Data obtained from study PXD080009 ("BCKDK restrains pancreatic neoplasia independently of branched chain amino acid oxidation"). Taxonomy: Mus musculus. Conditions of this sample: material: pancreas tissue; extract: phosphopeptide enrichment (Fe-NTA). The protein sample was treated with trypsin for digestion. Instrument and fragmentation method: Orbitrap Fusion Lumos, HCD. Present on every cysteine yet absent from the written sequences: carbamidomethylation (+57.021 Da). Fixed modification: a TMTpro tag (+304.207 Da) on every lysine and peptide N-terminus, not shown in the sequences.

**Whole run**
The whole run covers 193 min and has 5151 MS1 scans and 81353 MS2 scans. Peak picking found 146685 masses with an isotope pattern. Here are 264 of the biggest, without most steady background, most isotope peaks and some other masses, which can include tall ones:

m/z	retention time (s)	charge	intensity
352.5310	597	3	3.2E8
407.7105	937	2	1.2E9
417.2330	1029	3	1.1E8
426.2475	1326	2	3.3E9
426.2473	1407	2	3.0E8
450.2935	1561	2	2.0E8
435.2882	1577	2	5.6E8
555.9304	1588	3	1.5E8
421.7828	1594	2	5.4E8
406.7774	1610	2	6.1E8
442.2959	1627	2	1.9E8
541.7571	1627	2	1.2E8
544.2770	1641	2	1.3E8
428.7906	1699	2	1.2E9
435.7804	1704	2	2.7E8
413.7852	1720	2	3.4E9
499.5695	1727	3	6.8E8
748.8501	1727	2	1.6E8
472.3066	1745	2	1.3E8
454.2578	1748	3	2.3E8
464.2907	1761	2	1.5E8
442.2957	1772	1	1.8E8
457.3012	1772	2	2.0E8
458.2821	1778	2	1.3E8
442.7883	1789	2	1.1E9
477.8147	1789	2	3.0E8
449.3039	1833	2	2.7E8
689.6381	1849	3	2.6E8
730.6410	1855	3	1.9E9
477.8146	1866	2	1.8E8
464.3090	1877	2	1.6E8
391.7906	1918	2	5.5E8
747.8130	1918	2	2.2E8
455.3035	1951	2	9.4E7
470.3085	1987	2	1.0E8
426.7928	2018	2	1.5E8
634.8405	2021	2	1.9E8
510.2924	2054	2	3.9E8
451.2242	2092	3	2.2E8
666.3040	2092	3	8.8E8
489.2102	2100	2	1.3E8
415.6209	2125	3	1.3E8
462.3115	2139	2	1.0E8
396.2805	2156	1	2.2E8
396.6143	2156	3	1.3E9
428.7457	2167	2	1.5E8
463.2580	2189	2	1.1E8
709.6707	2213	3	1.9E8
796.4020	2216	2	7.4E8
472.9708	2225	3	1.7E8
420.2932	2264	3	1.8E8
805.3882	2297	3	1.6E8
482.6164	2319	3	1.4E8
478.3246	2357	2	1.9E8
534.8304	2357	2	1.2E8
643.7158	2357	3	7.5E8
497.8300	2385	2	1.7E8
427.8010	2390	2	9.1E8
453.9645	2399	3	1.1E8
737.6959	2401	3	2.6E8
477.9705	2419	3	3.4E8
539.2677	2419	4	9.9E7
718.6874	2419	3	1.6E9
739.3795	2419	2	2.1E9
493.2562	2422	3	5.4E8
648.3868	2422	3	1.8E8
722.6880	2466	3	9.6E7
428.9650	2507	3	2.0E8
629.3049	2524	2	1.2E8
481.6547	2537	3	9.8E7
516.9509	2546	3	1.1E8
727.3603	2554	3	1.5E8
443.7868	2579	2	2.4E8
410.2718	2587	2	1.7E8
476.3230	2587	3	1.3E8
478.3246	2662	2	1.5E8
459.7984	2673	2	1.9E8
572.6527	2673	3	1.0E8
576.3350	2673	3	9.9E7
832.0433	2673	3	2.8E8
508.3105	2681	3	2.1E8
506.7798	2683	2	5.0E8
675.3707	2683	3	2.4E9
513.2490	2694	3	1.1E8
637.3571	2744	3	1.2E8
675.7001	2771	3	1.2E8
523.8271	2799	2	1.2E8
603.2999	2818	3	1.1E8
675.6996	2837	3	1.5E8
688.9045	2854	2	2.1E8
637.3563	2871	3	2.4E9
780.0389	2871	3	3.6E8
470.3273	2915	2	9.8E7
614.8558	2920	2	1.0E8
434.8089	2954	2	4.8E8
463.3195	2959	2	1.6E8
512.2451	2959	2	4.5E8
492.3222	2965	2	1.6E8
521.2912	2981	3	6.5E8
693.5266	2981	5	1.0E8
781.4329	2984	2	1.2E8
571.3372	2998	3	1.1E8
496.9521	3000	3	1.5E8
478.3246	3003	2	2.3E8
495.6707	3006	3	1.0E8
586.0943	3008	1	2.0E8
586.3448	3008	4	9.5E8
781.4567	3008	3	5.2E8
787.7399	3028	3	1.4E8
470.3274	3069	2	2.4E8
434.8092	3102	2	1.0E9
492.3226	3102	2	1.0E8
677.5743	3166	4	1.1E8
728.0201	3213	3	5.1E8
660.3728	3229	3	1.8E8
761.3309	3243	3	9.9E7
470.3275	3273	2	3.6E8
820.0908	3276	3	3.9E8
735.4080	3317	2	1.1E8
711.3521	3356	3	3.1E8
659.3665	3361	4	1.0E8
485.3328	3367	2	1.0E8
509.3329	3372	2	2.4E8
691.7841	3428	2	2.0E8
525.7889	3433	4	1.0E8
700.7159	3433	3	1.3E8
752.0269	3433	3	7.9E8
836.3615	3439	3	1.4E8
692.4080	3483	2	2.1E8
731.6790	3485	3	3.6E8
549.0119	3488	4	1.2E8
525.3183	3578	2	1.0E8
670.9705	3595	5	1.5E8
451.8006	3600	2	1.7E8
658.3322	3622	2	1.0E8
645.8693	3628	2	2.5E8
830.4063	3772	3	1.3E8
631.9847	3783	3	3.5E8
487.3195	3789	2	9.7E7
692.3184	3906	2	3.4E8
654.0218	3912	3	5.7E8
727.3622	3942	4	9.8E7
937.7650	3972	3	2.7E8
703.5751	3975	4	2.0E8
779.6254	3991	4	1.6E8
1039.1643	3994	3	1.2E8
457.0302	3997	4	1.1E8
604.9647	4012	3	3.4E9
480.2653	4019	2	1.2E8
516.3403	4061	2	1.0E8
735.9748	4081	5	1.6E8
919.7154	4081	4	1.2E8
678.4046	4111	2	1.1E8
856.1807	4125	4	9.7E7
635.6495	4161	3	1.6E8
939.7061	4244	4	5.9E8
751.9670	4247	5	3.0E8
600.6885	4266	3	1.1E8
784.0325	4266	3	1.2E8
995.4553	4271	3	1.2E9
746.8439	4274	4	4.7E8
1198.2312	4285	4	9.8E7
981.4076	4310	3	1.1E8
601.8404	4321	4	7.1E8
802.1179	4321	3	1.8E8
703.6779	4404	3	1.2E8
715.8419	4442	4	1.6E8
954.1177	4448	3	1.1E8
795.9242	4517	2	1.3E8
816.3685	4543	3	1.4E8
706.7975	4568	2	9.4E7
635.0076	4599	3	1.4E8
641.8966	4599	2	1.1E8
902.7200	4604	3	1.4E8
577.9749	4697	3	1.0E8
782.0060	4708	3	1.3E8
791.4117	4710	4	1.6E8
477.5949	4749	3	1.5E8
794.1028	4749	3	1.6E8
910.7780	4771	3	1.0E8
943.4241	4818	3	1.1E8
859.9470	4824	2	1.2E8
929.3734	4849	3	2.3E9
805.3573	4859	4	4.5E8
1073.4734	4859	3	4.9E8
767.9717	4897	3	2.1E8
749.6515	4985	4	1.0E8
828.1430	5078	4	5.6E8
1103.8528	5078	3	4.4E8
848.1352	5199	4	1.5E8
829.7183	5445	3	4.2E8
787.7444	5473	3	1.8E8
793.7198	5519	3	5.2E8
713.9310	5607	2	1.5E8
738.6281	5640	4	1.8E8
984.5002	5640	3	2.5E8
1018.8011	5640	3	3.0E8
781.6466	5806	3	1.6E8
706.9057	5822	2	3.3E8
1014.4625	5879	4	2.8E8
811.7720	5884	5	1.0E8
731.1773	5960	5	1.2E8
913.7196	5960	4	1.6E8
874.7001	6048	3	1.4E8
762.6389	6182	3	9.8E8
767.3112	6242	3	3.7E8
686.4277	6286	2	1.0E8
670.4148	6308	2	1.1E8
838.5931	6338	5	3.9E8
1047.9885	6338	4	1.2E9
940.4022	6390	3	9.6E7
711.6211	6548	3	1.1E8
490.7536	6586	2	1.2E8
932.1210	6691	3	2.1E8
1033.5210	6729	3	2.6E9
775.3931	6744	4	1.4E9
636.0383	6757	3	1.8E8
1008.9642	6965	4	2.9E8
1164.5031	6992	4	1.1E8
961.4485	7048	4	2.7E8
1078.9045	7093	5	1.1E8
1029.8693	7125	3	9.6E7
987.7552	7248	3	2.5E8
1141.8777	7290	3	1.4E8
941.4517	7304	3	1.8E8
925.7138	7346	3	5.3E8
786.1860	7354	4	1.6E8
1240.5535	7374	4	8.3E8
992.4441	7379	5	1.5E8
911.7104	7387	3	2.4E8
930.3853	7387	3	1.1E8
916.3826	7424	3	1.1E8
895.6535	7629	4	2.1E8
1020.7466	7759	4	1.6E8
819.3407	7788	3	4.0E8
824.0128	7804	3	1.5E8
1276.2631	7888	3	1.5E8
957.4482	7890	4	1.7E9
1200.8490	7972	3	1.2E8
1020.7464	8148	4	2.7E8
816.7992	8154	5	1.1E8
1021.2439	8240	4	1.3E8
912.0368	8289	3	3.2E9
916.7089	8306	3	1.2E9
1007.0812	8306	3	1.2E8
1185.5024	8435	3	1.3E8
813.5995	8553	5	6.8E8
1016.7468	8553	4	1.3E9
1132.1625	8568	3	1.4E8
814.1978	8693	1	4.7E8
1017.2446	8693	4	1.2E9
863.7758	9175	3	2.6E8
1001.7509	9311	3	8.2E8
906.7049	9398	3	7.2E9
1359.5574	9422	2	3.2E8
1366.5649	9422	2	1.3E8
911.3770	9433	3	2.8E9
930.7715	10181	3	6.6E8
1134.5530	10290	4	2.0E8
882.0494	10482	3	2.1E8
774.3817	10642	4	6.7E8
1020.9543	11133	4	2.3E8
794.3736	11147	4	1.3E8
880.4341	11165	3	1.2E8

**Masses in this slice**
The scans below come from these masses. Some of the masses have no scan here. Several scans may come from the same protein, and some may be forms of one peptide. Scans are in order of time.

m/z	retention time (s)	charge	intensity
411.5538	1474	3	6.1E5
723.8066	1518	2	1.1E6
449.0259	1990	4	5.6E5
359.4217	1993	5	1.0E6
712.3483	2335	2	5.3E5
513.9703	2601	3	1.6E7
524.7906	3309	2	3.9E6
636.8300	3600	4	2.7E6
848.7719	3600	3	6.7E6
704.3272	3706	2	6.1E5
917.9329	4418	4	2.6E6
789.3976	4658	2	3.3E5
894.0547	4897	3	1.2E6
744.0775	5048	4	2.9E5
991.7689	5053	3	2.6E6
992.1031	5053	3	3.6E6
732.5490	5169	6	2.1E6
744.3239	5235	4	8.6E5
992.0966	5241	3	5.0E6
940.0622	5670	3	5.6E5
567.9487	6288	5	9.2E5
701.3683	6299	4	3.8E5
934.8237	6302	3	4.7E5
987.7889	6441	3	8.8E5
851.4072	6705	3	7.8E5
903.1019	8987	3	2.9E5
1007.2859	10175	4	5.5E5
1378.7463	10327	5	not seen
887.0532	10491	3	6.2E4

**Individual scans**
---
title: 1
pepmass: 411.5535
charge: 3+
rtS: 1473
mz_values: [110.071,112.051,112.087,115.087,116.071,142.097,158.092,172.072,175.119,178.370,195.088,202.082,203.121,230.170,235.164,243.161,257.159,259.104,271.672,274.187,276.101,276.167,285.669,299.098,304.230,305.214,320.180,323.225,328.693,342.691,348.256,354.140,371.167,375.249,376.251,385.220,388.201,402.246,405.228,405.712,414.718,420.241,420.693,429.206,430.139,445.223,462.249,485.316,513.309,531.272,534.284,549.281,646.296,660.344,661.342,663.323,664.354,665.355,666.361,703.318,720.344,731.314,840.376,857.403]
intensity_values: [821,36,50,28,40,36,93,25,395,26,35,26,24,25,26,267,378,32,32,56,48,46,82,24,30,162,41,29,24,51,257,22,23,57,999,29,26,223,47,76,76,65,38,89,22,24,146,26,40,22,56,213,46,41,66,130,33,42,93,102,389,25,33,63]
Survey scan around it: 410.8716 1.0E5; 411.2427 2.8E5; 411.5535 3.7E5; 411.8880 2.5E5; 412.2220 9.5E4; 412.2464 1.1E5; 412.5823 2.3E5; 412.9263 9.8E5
What each peak is:
mz,ion
175.119,y1
274.187,y2
405.228,y3
462.249,y4
549.281,y5
663.323,y6
720.344,y7
857.403,y8
429.206,y8 2+
376.251,b1
513.309,b2
257.159,b2 2+
285.669,b3 2+
342.691,b4 2+
414.718,b6 2+
158.092,y1-NH3
388.201,y3-NH3
445.223,y4-NH3
531.272,y5-H2O
646.296,y6-NH3
703.318,y7-NH3
840.376,y8-NH3
420.693,y8-NH3 2+
666.361,b4-H2O
405.712,b6-H2O 2+
348.256,a1
485.316,a2
172.072,internal-GN
195.088,internal-HG
202.082,internal-NS
259.104,internal-GNS
276.101,internal-SGM
110.071,imm. H
112.087,imm. R-NH3
305.214,tag ion
Best match: AHGNSGMVR - secure, 99%

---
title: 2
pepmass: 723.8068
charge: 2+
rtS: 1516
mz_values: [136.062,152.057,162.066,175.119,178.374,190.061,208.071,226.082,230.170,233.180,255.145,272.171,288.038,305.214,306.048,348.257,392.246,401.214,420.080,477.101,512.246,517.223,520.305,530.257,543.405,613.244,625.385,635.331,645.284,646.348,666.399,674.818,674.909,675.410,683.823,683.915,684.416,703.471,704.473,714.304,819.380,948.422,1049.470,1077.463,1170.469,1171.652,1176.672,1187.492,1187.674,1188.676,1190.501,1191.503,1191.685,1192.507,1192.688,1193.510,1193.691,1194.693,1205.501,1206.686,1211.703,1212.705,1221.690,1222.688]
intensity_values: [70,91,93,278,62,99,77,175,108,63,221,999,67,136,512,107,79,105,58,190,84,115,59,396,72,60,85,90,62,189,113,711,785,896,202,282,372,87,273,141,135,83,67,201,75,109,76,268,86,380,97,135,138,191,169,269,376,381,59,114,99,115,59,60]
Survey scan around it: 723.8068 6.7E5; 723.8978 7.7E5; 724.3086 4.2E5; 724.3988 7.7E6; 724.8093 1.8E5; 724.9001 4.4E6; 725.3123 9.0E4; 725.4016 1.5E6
What each peak is:
mz,ion
175.119,y1
272.171,y2
401.214,y3
530.257,y4
645.284,y5
392.246,b1
520.305,b2
635.331,b3
255.145,y2-NH3
512.246,y4-H2O
714.304,y6-H3PO4
819.380,b5-H3PO4
948.422,b6-H3PO4
1077.463,b7-H3PO4
674.818,precursor-H3PO4 2+
305.214,tag ion
Best match: SQDS[Phospho]DEEPR - secure, 99%

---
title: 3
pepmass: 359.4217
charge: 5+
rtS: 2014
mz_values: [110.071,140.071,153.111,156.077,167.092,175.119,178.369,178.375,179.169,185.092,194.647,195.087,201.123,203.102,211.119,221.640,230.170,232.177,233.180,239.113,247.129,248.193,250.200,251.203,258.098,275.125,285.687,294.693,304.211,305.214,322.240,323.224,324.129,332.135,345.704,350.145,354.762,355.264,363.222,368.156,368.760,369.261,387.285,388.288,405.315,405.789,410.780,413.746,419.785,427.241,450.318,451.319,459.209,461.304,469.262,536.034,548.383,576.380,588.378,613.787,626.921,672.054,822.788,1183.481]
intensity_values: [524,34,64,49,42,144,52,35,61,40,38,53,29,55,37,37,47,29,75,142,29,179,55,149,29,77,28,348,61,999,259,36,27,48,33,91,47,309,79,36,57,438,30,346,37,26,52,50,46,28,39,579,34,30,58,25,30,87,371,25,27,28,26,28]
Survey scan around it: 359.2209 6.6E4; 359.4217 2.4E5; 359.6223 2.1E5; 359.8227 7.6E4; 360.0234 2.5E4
What each peak is:
mz,ion
451.319,y1
588.378,y2
294.693,y2 2+
363.222,y3 2+
413.746,y4 2+
369.261,b1 2+
419.785,b2 2+
469.262,y5-H2O 2+
410.780,b2-H2O 2+
350.145,internal-ETH-H2O
368.156,internal-ETH
110.071,imm. H
305.214,tag ion
Best match: KTETHHK - secure, 99%

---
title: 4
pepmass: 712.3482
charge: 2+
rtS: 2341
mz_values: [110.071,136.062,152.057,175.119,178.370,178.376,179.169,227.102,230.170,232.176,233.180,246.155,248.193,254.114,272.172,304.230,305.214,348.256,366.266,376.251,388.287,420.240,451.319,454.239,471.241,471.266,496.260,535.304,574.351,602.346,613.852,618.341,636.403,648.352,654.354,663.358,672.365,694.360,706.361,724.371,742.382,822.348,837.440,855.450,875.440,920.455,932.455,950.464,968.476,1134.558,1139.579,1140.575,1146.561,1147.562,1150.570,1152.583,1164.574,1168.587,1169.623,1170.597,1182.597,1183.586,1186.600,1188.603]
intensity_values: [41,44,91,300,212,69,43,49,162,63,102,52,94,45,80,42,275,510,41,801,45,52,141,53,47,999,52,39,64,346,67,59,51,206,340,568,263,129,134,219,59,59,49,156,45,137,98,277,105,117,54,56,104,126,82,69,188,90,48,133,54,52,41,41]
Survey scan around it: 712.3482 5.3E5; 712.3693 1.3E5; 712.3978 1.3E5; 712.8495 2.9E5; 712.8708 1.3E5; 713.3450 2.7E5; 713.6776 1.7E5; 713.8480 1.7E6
What each peak is:
mz,ion
175.119,y1
246.155,y2
471.266,y5
822.348,y8
376.251,b1
602.346,b3
454.239,y5-NH3
724.371,y8-H3PO4
950.464,y10-H3PO4
855.450,b6-H3PO4
348.256,a1
574.351,a3
663.358,precursor-H3PO4 2+
227.102,internal-PE
305.214,tag ion
Best match: APEPSS[Phospho]PGAAR - probable, 90% / APEPS[Phospho]SPGAAR - outside chance, 5%
The peaks do not settle the modification site.

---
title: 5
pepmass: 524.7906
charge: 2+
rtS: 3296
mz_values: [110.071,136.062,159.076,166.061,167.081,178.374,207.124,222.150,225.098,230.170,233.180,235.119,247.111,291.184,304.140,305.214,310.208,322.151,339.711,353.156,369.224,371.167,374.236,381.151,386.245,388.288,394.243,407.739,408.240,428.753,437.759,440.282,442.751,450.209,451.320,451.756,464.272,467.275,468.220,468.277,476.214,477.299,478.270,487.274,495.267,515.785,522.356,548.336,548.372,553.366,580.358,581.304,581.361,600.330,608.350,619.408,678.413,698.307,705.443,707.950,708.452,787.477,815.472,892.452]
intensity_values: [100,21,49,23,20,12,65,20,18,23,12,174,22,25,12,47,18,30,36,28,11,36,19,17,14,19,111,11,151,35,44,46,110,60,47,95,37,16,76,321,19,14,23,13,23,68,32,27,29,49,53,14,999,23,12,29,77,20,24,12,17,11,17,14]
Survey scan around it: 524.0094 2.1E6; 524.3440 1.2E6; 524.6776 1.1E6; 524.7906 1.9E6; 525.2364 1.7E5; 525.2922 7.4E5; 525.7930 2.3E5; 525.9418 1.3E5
What each peak is:
mz,ion
371.167,y4
468.220,y5
581.304,y6
468.277,b1
581.361,b2
678.413,b3
815.472,b4
408.240,b4 2+
451.756,b5 2+
487.274,b6 2+
353.156,y4-H2O
450.209,y5-H2O
442.751,b5-H2O 2+
478.270,b6-H2O 2+
440.282,a1
553.366,a2
787.477,a4
515.785,precursor-H2O 2+
159.076,internal-SA
207.124,internal-PH-CO
225.098,internal-HS
235.119,internal-PH
304.140,internal-PHS-H2O
322.151,internal-PHS
110.071,imm. H
305.214,tag ion
Best match: YLPHSAG - secure, 99%

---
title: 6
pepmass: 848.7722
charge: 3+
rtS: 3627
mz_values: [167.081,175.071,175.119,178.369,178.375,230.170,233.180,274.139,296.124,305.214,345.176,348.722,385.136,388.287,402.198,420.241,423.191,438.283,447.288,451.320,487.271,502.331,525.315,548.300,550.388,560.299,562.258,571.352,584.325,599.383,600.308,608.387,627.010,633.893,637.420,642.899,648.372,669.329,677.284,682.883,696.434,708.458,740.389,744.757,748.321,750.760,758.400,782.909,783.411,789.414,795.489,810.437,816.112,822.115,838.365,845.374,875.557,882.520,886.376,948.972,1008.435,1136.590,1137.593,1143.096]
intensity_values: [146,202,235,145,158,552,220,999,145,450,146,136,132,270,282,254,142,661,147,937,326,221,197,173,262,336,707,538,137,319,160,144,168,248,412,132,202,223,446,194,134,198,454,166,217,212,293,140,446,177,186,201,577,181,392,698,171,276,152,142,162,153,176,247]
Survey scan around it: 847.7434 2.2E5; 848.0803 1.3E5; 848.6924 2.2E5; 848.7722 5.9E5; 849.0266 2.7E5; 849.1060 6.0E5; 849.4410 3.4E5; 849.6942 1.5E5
What each peak is:
mz,ion
451.320,y1
550.388,y2
637.420,y3
708.458,y4
795.489,y5
882.520,y6
548.300,b2
525.315,b4-H3PO4 2+
782.909,b8-H3PO4 2+
948.972,b12-H3PO4 2+
816.112,precursor-H3PO4 3+
305.214,tag ion
Best match: NEKS[Phospho]EEEQSSASVK - secure, 99%

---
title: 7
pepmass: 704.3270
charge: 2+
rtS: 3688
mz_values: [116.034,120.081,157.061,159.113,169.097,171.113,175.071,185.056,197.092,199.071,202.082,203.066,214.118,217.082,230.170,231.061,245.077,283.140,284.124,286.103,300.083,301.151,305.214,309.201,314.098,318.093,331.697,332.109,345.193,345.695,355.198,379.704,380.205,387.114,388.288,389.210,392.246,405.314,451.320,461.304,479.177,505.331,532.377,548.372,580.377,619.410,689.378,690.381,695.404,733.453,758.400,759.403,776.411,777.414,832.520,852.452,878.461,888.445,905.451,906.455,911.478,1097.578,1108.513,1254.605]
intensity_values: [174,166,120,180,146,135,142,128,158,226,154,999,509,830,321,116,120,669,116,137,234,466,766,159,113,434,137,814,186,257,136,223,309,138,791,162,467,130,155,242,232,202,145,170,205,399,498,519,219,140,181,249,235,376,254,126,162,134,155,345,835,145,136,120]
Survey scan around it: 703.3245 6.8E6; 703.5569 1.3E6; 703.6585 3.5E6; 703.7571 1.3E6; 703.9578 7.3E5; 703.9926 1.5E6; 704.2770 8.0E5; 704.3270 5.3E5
What each peak is: -
Best match: not identified

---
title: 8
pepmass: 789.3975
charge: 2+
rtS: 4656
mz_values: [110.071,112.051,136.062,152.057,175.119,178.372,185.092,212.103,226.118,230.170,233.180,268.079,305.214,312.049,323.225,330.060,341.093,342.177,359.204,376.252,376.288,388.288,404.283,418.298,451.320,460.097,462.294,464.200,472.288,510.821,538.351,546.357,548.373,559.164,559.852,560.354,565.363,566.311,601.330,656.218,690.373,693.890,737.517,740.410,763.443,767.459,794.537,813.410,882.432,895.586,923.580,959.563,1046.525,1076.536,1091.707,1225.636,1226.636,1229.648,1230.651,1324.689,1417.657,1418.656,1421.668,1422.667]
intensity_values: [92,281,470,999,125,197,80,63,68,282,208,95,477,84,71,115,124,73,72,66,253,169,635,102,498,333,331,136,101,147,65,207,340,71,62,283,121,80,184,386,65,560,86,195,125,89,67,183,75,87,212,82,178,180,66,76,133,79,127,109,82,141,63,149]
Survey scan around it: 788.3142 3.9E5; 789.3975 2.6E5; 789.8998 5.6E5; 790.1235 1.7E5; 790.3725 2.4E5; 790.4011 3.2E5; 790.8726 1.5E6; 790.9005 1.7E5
What each peak is:
mz,ion
175.119,y1
359.204,y3
472.288,y4
601.330,y5
813.410,y7
404.283,b1
342.177,y3-NH3
882.432,y8-H3PO4
1076.536,y10-H3PO4
376.288,a1
740.410,precursor-H3PO4 2+
305.214,tag ion
Best match: VPPS[Phospho]PDELPSR - secure, 99%

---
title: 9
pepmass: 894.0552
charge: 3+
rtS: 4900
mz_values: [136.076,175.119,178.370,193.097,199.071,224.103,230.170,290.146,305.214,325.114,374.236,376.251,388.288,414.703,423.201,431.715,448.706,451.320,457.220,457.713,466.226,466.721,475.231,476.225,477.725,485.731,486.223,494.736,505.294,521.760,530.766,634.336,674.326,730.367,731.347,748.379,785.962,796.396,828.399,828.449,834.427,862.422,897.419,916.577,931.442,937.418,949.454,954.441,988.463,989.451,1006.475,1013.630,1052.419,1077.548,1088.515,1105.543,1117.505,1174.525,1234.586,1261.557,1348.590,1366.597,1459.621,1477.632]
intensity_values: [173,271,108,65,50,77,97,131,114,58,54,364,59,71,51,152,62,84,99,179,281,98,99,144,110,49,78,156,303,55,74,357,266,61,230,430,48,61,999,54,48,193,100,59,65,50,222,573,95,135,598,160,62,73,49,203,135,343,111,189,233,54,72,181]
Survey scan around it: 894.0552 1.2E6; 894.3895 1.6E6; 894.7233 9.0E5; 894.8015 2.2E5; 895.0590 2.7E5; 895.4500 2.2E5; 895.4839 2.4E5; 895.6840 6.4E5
What each peak is:
mz,ion
175.119,y1
290.146,y2
476.225,y3
674.326,y5
731.347,y6
828.399,y7
414.703,y7 2+
1052.419,y9
376.251,b1
505.294,b2
634.336,b3
748.379,b4
862.422,b5
949.454,b6
1006.475,b7
1105.543,b8
1234.586,b9
897.419,y8-H3PO4
954.441,y9-H3PO4
477.725,y9-H3PO4 2+
1117.505,y10-H3PO4
1174.525,y11-H3PO4
1261.557,y12-H3PO4
1348.590,y13-H3PO4
1477.632,y14-H3PO4
730.367,b4-H2O
931.442,b6-H2O
988.463,b7-H2O
989.451,b7-NH3
1088.515,b8-NH3
834.427,a5
1077.548,a8
136.076,imm. Y
305.214,tag ion
Best match: AEENNSGVESSGYGS[Phospho]PGPTWDR - secure, 99%

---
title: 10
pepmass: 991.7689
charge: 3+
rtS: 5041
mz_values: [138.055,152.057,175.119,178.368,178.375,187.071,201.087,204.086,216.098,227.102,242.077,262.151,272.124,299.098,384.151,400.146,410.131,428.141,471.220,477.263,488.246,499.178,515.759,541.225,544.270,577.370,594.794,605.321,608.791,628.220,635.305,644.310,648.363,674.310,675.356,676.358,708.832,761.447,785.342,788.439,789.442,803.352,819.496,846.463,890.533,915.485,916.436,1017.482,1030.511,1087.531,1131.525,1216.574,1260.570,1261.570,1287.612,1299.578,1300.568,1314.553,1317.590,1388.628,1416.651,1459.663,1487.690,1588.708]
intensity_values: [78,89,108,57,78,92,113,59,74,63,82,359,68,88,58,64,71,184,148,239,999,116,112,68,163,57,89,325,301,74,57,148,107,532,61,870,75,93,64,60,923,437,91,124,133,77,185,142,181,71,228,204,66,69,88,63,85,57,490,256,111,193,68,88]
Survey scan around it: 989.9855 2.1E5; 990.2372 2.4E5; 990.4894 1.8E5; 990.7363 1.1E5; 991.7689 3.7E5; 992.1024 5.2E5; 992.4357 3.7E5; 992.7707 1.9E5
What each peak is:
mz,ion
175.119,y1
262.151,y2
488.246,y4
674.310,y6
803.352,y7
916.436,y8
1017.482,y9
1131.525,y10
1260.570,y11
1317.590,y12
1388.628,y13
1459.663,y14
1588.708,y15
477.263,b2
605.321,b3
676.358,b4
789.442,b5
846.463,b6
1314.553,b10
471.220,y4-NH3
785.342,y7-H2O
1299.578,y12-H2O
1300.568,y12-NH3
915.485,b7-H3PO4
1030.511,b8-H3PO4
1087.531,b9-H3PO4
1216.574,b10-H3PO4
1287.612,b11-H3PO4
1416.651,b12-H3PO4
1487.690,b13-H3PO4
648.363,a4
761.447,a5
187.071,internal-GE
201.087,internal-EA
216.098,internal-NT
227.102,internal-EP
272.124,internal-AEA
1261.570,y11 M+1
Best match: GDQALGS[Phospho]DGEAEAAGENTIEGEPESR - secure, 99%

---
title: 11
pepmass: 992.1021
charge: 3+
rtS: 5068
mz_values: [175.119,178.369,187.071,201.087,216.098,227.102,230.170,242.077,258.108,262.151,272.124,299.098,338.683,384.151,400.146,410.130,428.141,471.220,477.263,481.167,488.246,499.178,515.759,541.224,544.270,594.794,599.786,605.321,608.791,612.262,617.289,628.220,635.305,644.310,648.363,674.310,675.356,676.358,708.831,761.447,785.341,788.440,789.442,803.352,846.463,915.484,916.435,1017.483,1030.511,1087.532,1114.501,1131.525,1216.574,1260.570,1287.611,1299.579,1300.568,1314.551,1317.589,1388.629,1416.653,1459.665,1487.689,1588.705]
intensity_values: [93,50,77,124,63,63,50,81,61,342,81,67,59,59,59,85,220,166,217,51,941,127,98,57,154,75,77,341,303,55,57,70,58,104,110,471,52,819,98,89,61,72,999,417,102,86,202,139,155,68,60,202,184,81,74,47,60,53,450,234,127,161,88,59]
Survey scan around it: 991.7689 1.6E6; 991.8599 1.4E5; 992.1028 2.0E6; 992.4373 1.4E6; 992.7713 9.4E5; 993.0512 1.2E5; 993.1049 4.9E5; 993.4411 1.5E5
What each peak is:
mz,ion
175.119,y1
262.151,y2
488.246,y4
617.289,y5
674.310,y6
803.352,y7
916.435,y8
1017.483,y9
1131.525,y10
1260.570,y11
1317.589,y12
1388.629,y13
1459.665,y14
1588.705,y15
477.263,b2
605.321,b3
676.358,b4
789.442,b5
846.463,b6
1314.551,b10
471.220,y4-NH3
785.341,y7-H2O
1114.501,y10-NH3
1299.579,y12-H2O
1300.568,y12-NH3
915.484,b7-H3PO4
1030.511,b8-H3PO4
1087.532,b9-H3PO4
1216.574,b10-H3PO4
1287.611,b11-H3PO4
1416.653,b12-H3PO4
1487.689,b13-H3PO4
648.363,a4
761.447,a5
187.071,internal-GE
201.087,internal-EA
216.098,internal-NT
227.102,internal-EP
258.108,internal-GEA
272.124,internal-AEA
Best match: GDQALGS[Phospho]DGEAEAAGENTIEGEPESR at M+1 - probable, 90%

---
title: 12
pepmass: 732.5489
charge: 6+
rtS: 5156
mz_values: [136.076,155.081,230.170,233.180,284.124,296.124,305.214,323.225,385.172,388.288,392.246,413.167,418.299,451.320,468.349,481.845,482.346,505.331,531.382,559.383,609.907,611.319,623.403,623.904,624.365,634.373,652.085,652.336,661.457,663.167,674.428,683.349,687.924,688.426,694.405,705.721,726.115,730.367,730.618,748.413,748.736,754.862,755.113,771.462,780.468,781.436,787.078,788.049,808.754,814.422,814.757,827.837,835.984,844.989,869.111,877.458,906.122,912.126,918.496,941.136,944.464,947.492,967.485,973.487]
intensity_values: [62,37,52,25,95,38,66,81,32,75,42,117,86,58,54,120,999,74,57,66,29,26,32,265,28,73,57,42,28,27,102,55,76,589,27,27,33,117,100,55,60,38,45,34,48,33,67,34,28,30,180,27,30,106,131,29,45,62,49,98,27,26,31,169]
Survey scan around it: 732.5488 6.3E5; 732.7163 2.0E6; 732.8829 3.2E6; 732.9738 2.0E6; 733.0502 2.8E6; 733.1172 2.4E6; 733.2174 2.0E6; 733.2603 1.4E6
What each peak is: -
Best match: not identified

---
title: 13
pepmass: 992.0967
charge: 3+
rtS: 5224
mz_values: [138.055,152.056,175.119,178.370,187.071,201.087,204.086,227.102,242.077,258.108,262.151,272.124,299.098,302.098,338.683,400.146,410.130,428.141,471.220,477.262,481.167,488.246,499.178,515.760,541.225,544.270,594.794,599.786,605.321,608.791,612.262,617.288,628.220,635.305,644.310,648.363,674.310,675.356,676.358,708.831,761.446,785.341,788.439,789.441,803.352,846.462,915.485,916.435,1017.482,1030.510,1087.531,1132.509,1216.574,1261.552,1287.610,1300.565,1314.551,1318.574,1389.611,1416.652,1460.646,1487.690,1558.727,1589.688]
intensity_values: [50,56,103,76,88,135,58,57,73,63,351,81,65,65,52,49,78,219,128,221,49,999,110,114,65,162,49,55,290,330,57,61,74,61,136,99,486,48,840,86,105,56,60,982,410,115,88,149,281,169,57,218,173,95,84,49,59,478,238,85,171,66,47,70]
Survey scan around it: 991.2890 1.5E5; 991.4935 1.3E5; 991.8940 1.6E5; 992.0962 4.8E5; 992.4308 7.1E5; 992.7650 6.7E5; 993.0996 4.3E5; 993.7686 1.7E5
What each peak is:
mz,ion
175.119,y1
262.151,y2
488.246,y4
617.288,y5
674.310,y6
803.352,y7
916.435,y8
1017.482,y9
1132.509,y10
1261.552,y11
1318.574,y12
1389.611,y13
1460.646,y14
1589.688,y15
477.262,b2
605.321,b3
676.358,b4
789.441,b5
846.462,b6
1314.551,b10
471.220,y4-NH3
785.341,y7-H2O
1300.565,y12-H2O
915.485,b7-H3PO4
1030.510,b8-H3PO4
1087.531,b9-H3PO4
1216.574,b10-H3PO4
1287.610,b11-H3PO4
1416.652,b12-H3PO4
1487.690,b13-H3PO4
1558.727,b14-H3PO4
648.363,a4
761.446,a5
187.071,internal-GE
201.087,internal-EA
227.102,internal-EP
258.108,internal-GEA
272.124,internal-AEA
302.098,internal-DGE
Best match: GDQALGS[Phospho]DGEAEAAGEDTIEGEPESR - secure, 99%

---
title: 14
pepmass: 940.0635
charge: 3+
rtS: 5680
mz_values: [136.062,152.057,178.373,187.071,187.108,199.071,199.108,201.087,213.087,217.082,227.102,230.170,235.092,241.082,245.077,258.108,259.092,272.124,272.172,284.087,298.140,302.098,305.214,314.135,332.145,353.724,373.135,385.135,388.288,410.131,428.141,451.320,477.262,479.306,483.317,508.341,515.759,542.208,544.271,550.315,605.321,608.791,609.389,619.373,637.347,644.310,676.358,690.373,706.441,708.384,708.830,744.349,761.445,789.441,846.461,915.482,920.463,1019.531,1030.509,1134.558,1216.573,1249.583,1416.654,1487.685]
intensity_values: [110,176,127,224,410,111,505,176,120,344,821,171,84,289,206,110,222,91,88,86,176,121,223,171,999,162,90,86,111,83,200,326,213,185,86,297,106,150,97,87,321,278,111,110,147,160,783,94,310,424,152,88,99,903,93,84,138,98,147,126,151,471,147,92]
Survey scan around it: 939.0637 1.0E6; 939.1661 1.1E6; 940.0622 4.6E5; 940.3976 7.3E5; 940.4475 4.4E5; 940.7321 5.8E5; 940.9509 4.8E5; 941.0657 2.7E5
Relative to scan 13, this peptide measures about 156.10 Da lighter. The peaks in common include that scan's b2, b3, b4, b5 and b6. Moved by the same mass: scan 13's y4 to 332.145 (y3 here).
What each peak is:
mz,ion
235.092,y2
332.145,y3
477.262,b2
605.321,b3
676.358,b4
789.441,b5
846.461,b6
217.082,y2-H2O
314.135,y3-H2O
915.482,b7-H3PO4
1030.509,b8-H3PO4
1216.573,b10-H3PO4
1416.654,b12-H3PO4
1487.685,b13-H3PO4
761.445,a5
258.108,internal-GEA
272.124,internal-AEA
284.087,internal-DGE-H2O
302.098,internal-DGE
373.135,internal-DGEA
305.214,tag ion
Best match: GDQALGS[Phospho]DGEAEAAGEDTIEGEPES - secure, 99%

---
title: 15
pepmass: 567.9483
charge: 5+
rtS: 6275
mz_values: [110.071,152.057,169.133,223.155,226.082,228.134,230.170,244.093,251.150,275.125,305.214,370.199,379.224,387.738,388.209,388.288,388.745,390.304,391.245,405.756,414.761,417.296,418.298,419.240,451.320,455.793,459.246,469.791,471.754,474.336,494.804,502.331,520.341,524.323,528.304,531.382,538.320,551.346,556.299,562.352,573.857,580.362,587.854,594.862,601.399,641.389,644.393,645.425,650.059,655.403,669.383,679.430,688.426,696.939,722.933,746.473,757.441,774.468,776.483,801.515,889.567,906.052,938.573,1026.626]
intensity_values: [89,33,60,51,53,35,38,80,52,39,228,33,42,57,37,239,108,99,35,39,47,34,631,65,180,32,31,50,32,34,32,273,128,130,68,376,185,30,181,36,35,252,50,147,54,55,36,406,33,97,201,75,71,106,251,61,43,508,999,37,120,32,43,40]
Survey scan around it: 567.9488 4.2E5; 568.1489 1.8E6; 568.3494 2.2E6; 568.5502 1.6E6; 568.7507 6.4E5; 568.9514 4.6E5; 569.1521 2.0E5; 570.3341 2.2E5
What each peak is: -
Best match: no confident match

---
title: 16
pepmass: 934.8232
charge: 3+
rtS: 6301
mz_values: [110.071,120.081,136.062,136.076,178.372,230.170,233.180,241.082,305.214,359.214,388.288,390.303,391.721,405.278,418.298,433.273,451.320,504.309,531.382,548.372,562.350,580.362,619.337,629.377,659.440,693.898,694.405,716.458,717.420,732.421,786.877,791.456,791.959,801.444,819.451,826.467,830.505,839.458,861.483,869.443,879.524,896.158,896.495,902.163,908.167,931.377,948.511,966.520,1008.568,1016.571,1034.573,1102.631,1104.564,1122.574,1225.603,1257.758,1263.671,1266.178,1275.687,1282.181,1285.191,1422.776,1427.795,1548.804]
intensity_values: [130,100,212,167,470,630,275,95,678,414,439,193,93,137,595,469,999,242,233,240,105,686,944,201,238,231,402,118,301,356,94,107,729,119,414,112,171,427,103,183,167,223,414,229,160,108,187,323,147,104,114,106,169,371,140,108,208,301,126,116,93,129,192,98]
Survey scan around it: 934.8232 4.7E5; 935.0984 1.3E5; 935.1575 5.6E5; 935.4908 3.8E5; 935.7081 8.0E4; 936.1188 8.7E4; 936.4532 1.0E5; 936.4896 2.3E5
What each peak is:
mz,ion
451.320,y1
580.362,y2
694.405,y3
1257.758,y5
629.377,y5 2+
693.898,y6 2+
791.959,y8 2+
433.273,b1
504.309,b2
619.337,b3
732.421,b4
819.451,b5
966.520,b6
562.350,y2-H2O
826.467,y9-H3PO4 2+
801.444,b5-H2O
948.511,b6-H2O
1122.574,b8-H3PO4
405.278,a1
791.456,a5
902.163,precursor-H3PO4 3+
120.081,imm. F
305.214,tag ion
Best match: QADLSFSS[Phospho]PVEMKNEK - probable, 95%

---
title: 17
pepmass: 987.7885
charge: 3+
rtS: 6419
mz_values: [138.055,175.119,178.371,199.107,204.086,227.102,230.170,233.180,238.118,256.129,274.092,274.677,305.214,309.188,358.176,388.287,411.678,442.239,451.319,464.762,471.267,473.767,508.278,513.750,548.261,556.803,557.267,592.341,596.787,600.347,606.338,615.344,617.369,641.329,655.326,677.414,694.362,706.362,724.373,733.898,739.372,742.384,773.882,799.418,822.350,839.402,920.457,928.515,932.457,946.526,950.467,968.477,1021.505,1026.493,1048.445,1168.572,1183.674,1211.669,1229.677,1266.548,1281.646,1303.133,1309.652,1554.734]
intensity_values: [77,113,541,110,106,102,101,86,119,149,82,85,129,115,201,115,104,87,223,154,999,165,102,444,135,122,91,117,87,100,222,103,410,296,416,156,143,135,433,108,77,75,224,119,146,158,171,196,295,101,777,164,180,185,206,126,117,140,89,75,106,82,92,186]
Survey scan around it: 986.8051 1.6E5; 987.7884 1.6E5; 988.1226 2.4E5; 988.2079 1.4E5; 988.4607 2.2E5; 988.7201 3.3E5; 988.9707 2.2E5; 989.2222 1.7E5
Against scan 4, the neutral mass is about 1537.66 Da heavier. Shared peaks include scan 4's y1, y5 and y8.
What each peak is:
mz,ion
175.119,y1
471.267,y5
822.350,y8
411.678,y8 2+
1048.445,y10
1266.548,y12
274.677,b2 2+
358.176,b3 2+
1026.493,b6
513.750,b6 2+
557.267,b7 2+
1309.652,b9
655.326,b9 2+
739.372,b11 2+
724.373,y8-H3PO4
950.467,y10-H3PO4
1021.505,y11-H3PO4
1168.572,y12-H3PO4
1554.734,y16-H3PO4
617.369,b3-H3PO4
309.188,b3-H3PO4 2+
928.515,b6-H3PO4
464.762,b6-H3PO4 2+
508.278,b7-H3PO4 2+
548.261,b7-H2O 2+
556.803,b8-H3PO4 2+
596.787,b8-H2O 2+
1211.669,b9-H3PO4
606.338,b9-H3PO4 2+
733.898,b12-H3PO4 2+
773.882,b12-H2O 2+
799.418,b13-H3PO4 2+
839.402,b13-H2O 2+
1281.646,a9
199.107,internal-PE-CO
227.102,internal-PE
238.118,internal-PAS-H2O
256.129,internal-PAS
305.214,tag ion
Best match: SRS[Phospho]PVDSPVPASMFAPEPSS[Phospho]PGAAR - probable, 85% / S[Phospho]RSPVDSPVPASMFAPEPSS[Phospho]PGAAR - outside chance, 5% / SRS[Phospho]PVDSPVPASMFAPEPS[Phospho]SPGAAR - outside chance, 5%
The peaks do not settle the modification site.

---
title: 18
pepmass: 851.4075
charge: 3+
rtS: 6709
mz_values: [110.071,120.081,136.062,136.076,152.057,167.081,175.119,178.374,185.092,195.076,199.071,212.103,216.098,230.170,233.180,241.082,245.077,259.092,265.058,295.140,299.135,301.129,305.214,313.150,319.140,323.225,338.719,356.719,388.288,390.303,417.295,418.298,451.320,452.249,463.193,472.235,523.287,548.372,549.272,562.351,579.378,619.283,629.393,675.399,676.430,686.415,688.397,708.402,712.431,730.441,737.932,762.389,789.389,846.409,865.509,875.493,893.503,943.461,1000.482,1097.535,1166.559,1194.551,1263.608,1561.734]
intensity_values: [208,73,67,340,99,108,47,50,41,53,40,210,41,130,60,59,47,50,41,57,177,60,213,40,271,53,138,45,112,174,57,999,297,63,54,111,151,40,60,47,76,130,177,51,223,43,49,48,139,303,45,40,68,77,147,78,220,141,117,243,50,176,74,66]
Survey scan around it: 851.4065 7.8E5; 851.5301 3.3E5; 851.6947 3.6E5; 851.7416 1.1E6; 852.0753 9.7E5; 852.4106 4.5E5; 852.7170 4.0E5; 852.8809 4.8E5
What each peak is:
mz,ion
319.140,y2
619.283,y6
789.389,y8
846.409,y9
943.461,y10
472.235,y10 2+
1000.482,y11
1097.535,y12
549.272,y12 2+
418.298,b1
629.393,b3
730.441,b4
893.503,b5
301.129,y2-H2O
1166.559,y13-H3PO4
1263.608,y14-H3PO4
1561.734,y17-H3PO4
712.431,b4-H2O
875.493,b5-H2O
390.303,a1
865.509,a5
167.081,internal-SP-H2O
185.092,internal-SP
212.103,internal-PN
216.098,internal-NT
265.058,internal-PS[Phospho]
295.140,internal-PNT-H2O
299.135,internal-PNS
313.150,internal-PNT
110.071,imm. H
136.076,imm. Y
305.214,tag ion
Best match: LPNTYPNSPS[Phospho]PGPGGLGGSVHY - uncertain, 55% / LPNTYPNS[Phospho]PSPGPGGLGGSVHY - uncertain, 45%
The peaks do not settle the modification site.

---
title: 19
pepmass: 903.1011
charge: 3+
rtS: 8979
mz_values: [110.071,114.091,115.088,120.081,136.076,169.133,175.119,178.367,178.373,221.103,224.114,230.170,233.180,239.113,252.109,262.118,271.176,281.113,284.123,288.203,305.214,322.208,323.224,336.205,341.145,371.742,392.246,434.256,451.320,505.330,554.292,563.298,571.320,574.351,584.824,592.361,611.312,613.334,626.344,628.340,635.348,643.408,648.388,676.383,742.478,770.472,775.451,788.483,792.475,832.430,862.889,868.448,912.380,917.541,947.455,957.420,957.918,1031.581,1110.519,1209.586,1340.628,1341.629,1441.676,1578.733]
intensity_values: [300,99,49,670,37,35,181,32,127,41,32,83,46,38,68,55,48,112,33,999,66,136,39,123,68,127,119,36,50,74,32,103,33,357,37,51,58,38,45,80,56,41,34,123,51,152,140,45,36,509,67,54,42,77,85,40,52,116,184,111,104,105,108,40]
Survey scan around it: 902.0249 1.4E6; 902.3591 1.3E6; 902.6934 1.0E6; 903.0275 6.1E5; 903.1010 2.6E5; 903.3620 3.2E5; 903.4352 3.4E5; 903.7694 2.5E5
What each peak is:
mz,ion
175.119,y1
288.203,y2
571.320,y5
628.340,y6
832.430,y8
947.455,y9
1110.519,y10
1209.586,y11
1340.628,y12
1441.676,y13
1578.733,y14
392.246,b1
505.330,b2
868.448,b5
271.176,y2-NH3
554.292,y5-NH3
611.312,y6-NH3
574.351,b3-H3PO4
770.472,b5-H3PO4
917.541,b6-H3PO4
1031.581,b7-H3PO4
584.824,b8-H3PO4 2+
635.348,b9-H3PO4 2+
221.103,internal-HT-H2O
224.114,internal-NH-CO
239.113,internal-HT
252.109,internal-NH
262.118,internal-FN
284.123,internal-PAD
341.145,internal-GPAD
110.071,imm. H
120.081,imm. F
136.076,imm. Y
305.214,tag ion
1341.629,y12 M+1
Best match: SLS[Phospho]PVFNHTMVYDGFGPADLR - secure, 99%

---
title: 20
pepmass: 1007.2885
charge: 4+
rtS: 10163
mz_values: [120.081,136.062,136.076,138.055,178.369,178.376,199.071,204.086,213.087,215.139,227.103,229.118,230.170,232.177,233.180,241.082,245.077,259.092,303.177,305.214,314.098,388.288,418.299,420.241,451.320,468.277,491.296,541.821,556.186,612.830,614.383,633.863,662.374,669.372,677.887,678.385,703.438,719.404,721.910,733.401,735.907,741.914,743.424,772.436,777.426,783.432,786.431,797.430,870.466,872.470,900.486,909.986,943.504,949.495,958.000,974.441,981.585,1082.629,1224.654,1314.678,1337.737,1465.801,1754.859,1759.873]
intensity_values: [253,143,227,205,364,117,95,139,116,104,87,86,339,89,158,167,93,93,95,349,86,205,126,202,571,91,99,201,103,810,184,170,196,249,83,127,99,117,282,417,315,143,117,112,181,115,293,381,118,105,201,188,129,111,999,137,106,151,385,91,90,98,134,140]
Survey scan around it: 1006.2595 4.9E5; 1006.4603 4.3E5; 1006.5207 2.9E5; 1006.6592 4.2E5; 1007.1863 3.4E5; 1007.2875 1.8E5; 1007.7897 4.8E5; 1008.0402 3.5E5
What each peak is:
mz,ion
451.320,y1
614.383,y2
743.424,y3
872.470,y4
943.504,y5
1314.678,y8
703.438,b3
1224.654,b8
612.830,b8 2+
1337.737,b9
669.372,b9 2+
1465.801,b10
733.401,b10 2+
797.430,b11 2+
136.076,imm. Y
305.214,tag ion
Best match: RLEAAYTDLQQILESEKDLEEAEEYK - probable, 90%

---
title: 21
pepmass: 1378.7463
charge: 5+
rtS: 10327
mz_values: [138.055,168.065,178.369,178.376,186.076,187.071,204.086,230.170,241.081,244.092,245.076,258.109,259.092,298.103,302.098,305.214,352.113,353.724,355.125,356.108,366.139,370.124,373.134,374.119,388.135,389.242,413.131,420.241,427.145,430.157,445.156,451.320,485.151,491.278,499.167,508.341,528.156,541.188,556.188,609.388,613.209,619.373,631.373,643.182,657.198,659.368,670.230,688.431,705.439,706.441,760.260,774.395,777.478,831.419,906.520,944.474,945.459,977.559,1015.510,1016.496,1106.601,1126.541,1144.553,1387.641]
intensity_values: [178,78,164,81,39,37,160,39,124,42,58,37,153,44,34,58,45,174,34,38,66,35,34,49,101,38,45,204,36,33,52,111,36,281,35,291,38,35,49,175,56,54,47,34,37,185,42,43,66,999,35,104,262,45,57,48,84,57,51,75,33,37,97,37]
What each peak is: -
Best match: unknown

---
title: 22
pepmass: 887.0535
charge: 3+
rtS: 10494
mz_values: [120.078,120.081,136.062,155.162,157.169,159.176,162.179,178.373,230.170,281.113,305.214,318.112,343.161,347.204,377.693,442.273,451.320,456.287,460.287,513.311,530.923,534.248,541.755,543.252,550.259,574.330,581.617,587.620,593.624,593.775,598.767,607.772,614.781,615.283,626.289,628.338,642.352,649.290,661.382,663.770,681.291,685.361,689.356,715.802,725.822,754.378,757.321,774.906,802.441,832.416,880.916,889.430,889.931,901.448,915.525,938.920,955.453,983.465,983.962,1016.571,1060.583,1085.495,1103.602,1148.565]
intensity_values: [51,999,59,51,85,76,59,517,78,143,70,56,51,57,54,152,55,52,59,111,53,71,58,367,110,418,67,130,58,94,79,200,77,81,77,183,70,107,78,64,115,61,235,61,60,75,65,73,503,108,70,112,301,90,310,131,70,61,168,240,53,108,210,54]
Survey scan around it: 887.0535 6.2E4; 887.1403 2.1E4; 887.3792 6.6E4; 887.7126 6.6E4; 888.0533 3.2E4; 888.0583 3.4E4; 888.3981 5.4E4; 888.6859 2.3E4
What each peak is: -
Best match: unassigned

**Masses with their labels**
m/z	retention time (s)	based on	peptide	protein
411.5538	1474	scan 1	AHGNSGMVR	Rpl35a
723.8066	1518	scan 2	SQDS[Phospho]DEEPR	Brd8
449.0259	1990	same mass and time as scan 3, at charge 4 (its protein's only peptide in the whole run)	KTETHHK	H2ac15 (rests on one peptide)
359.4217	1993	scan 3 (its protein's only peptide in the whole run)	KTETHHK	H2ac15 (rests on one peptide)
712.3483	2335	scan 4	APEPSS[Phospho]PGAAR (site uncertain)	Gtpbp1
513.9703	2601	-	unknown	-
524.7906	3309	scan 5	YLPHSAG	Rps5
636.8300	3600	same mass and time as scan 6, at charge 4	NEKS[Phospho]EEEQSSASVK	Hnrnpc
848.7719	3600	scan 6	NEKS[Phospho]EEEQSSASVK	Hnrnpc
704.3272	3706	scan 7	unknown	-
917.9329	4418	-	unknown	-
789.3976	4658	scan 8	VPPS[Phospho]PDELPSR	Sytl1
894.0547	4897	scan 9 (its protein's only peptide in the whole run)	AEENNSGVESSGYGS[Phospho]PGPTWDR	Dhx9 (rests on one peptide)
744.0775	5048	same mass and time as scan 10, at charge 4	GDQALGS[Phospho]DGEAEAAGENTIEGEPESR	a variant or close relative of Sytl1
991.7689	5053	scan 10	GDQALGS[Phospho]DGEAEAAGENTIEGEPESR	a variant or close relative of Sytl1
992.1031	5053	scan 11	GDQALGS[Phospho]DGEAEAAGENTIEGEPESR at M+1	a variant or close relative of Sytl1
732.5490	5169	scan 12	unknown	-
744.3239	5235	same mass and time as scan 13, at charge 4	GDQALGS[Phospho]DGEAEAAGEDTIEGEPESR	Sytl1
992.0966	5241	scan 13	GDQALGS[Phospho]DGEAEAAGEDTIEGEPESR	Sytl1
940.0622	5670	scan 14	GDQALGS[Phospho]DGEAEAAGEDTIEGEPES	Sytl1
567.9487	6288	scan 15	unknown	-
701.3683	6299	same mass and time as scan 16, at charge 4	QADLSFSS[Phospho]PVEMKNEK	Hnrnpc
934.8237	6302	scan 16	QADLSFSS[Phospho]PVEMKNEK	Hnrnpc
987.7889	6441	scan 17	SRS[Phospho]PVDSPVPASMFAPEPSS[Phospho]PGAAR (site uncertain)	Gtpbp1
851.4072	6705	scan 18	LPNTYPNSPS[Phospho]PGPGGLGGSVHY (site uncertain)	Dock7
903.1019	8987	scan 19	SLS[Phospho]PVFNHTMVYDGFGPADLR	Sytl1
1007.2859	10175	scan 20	RLEAAYTDLQQILESEKDLEEAEEYK	Tbca
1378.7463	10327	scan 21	unknown	-
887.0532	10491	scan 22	unknown	-

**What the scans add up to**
- Scans 4 and 17: 2 peptides of GTP-binding protein 1 (Gtpbp1, O08582). These scans cover residues 6-30 of its 668 residues.
- Scans 6 and 16: 2 peptides of Heterogeneous nuclear ribonucleoproteins C1/C2 (Hnrnpc, Q9Z204). These scans cover residues 225-251 of its 313 residues.
- Scans 8, 10, 11, 13, 14 and 19: 5 peptides of Synaptotagmin-like protein 1 (Sytl1, Q99N80) or of its close relatives.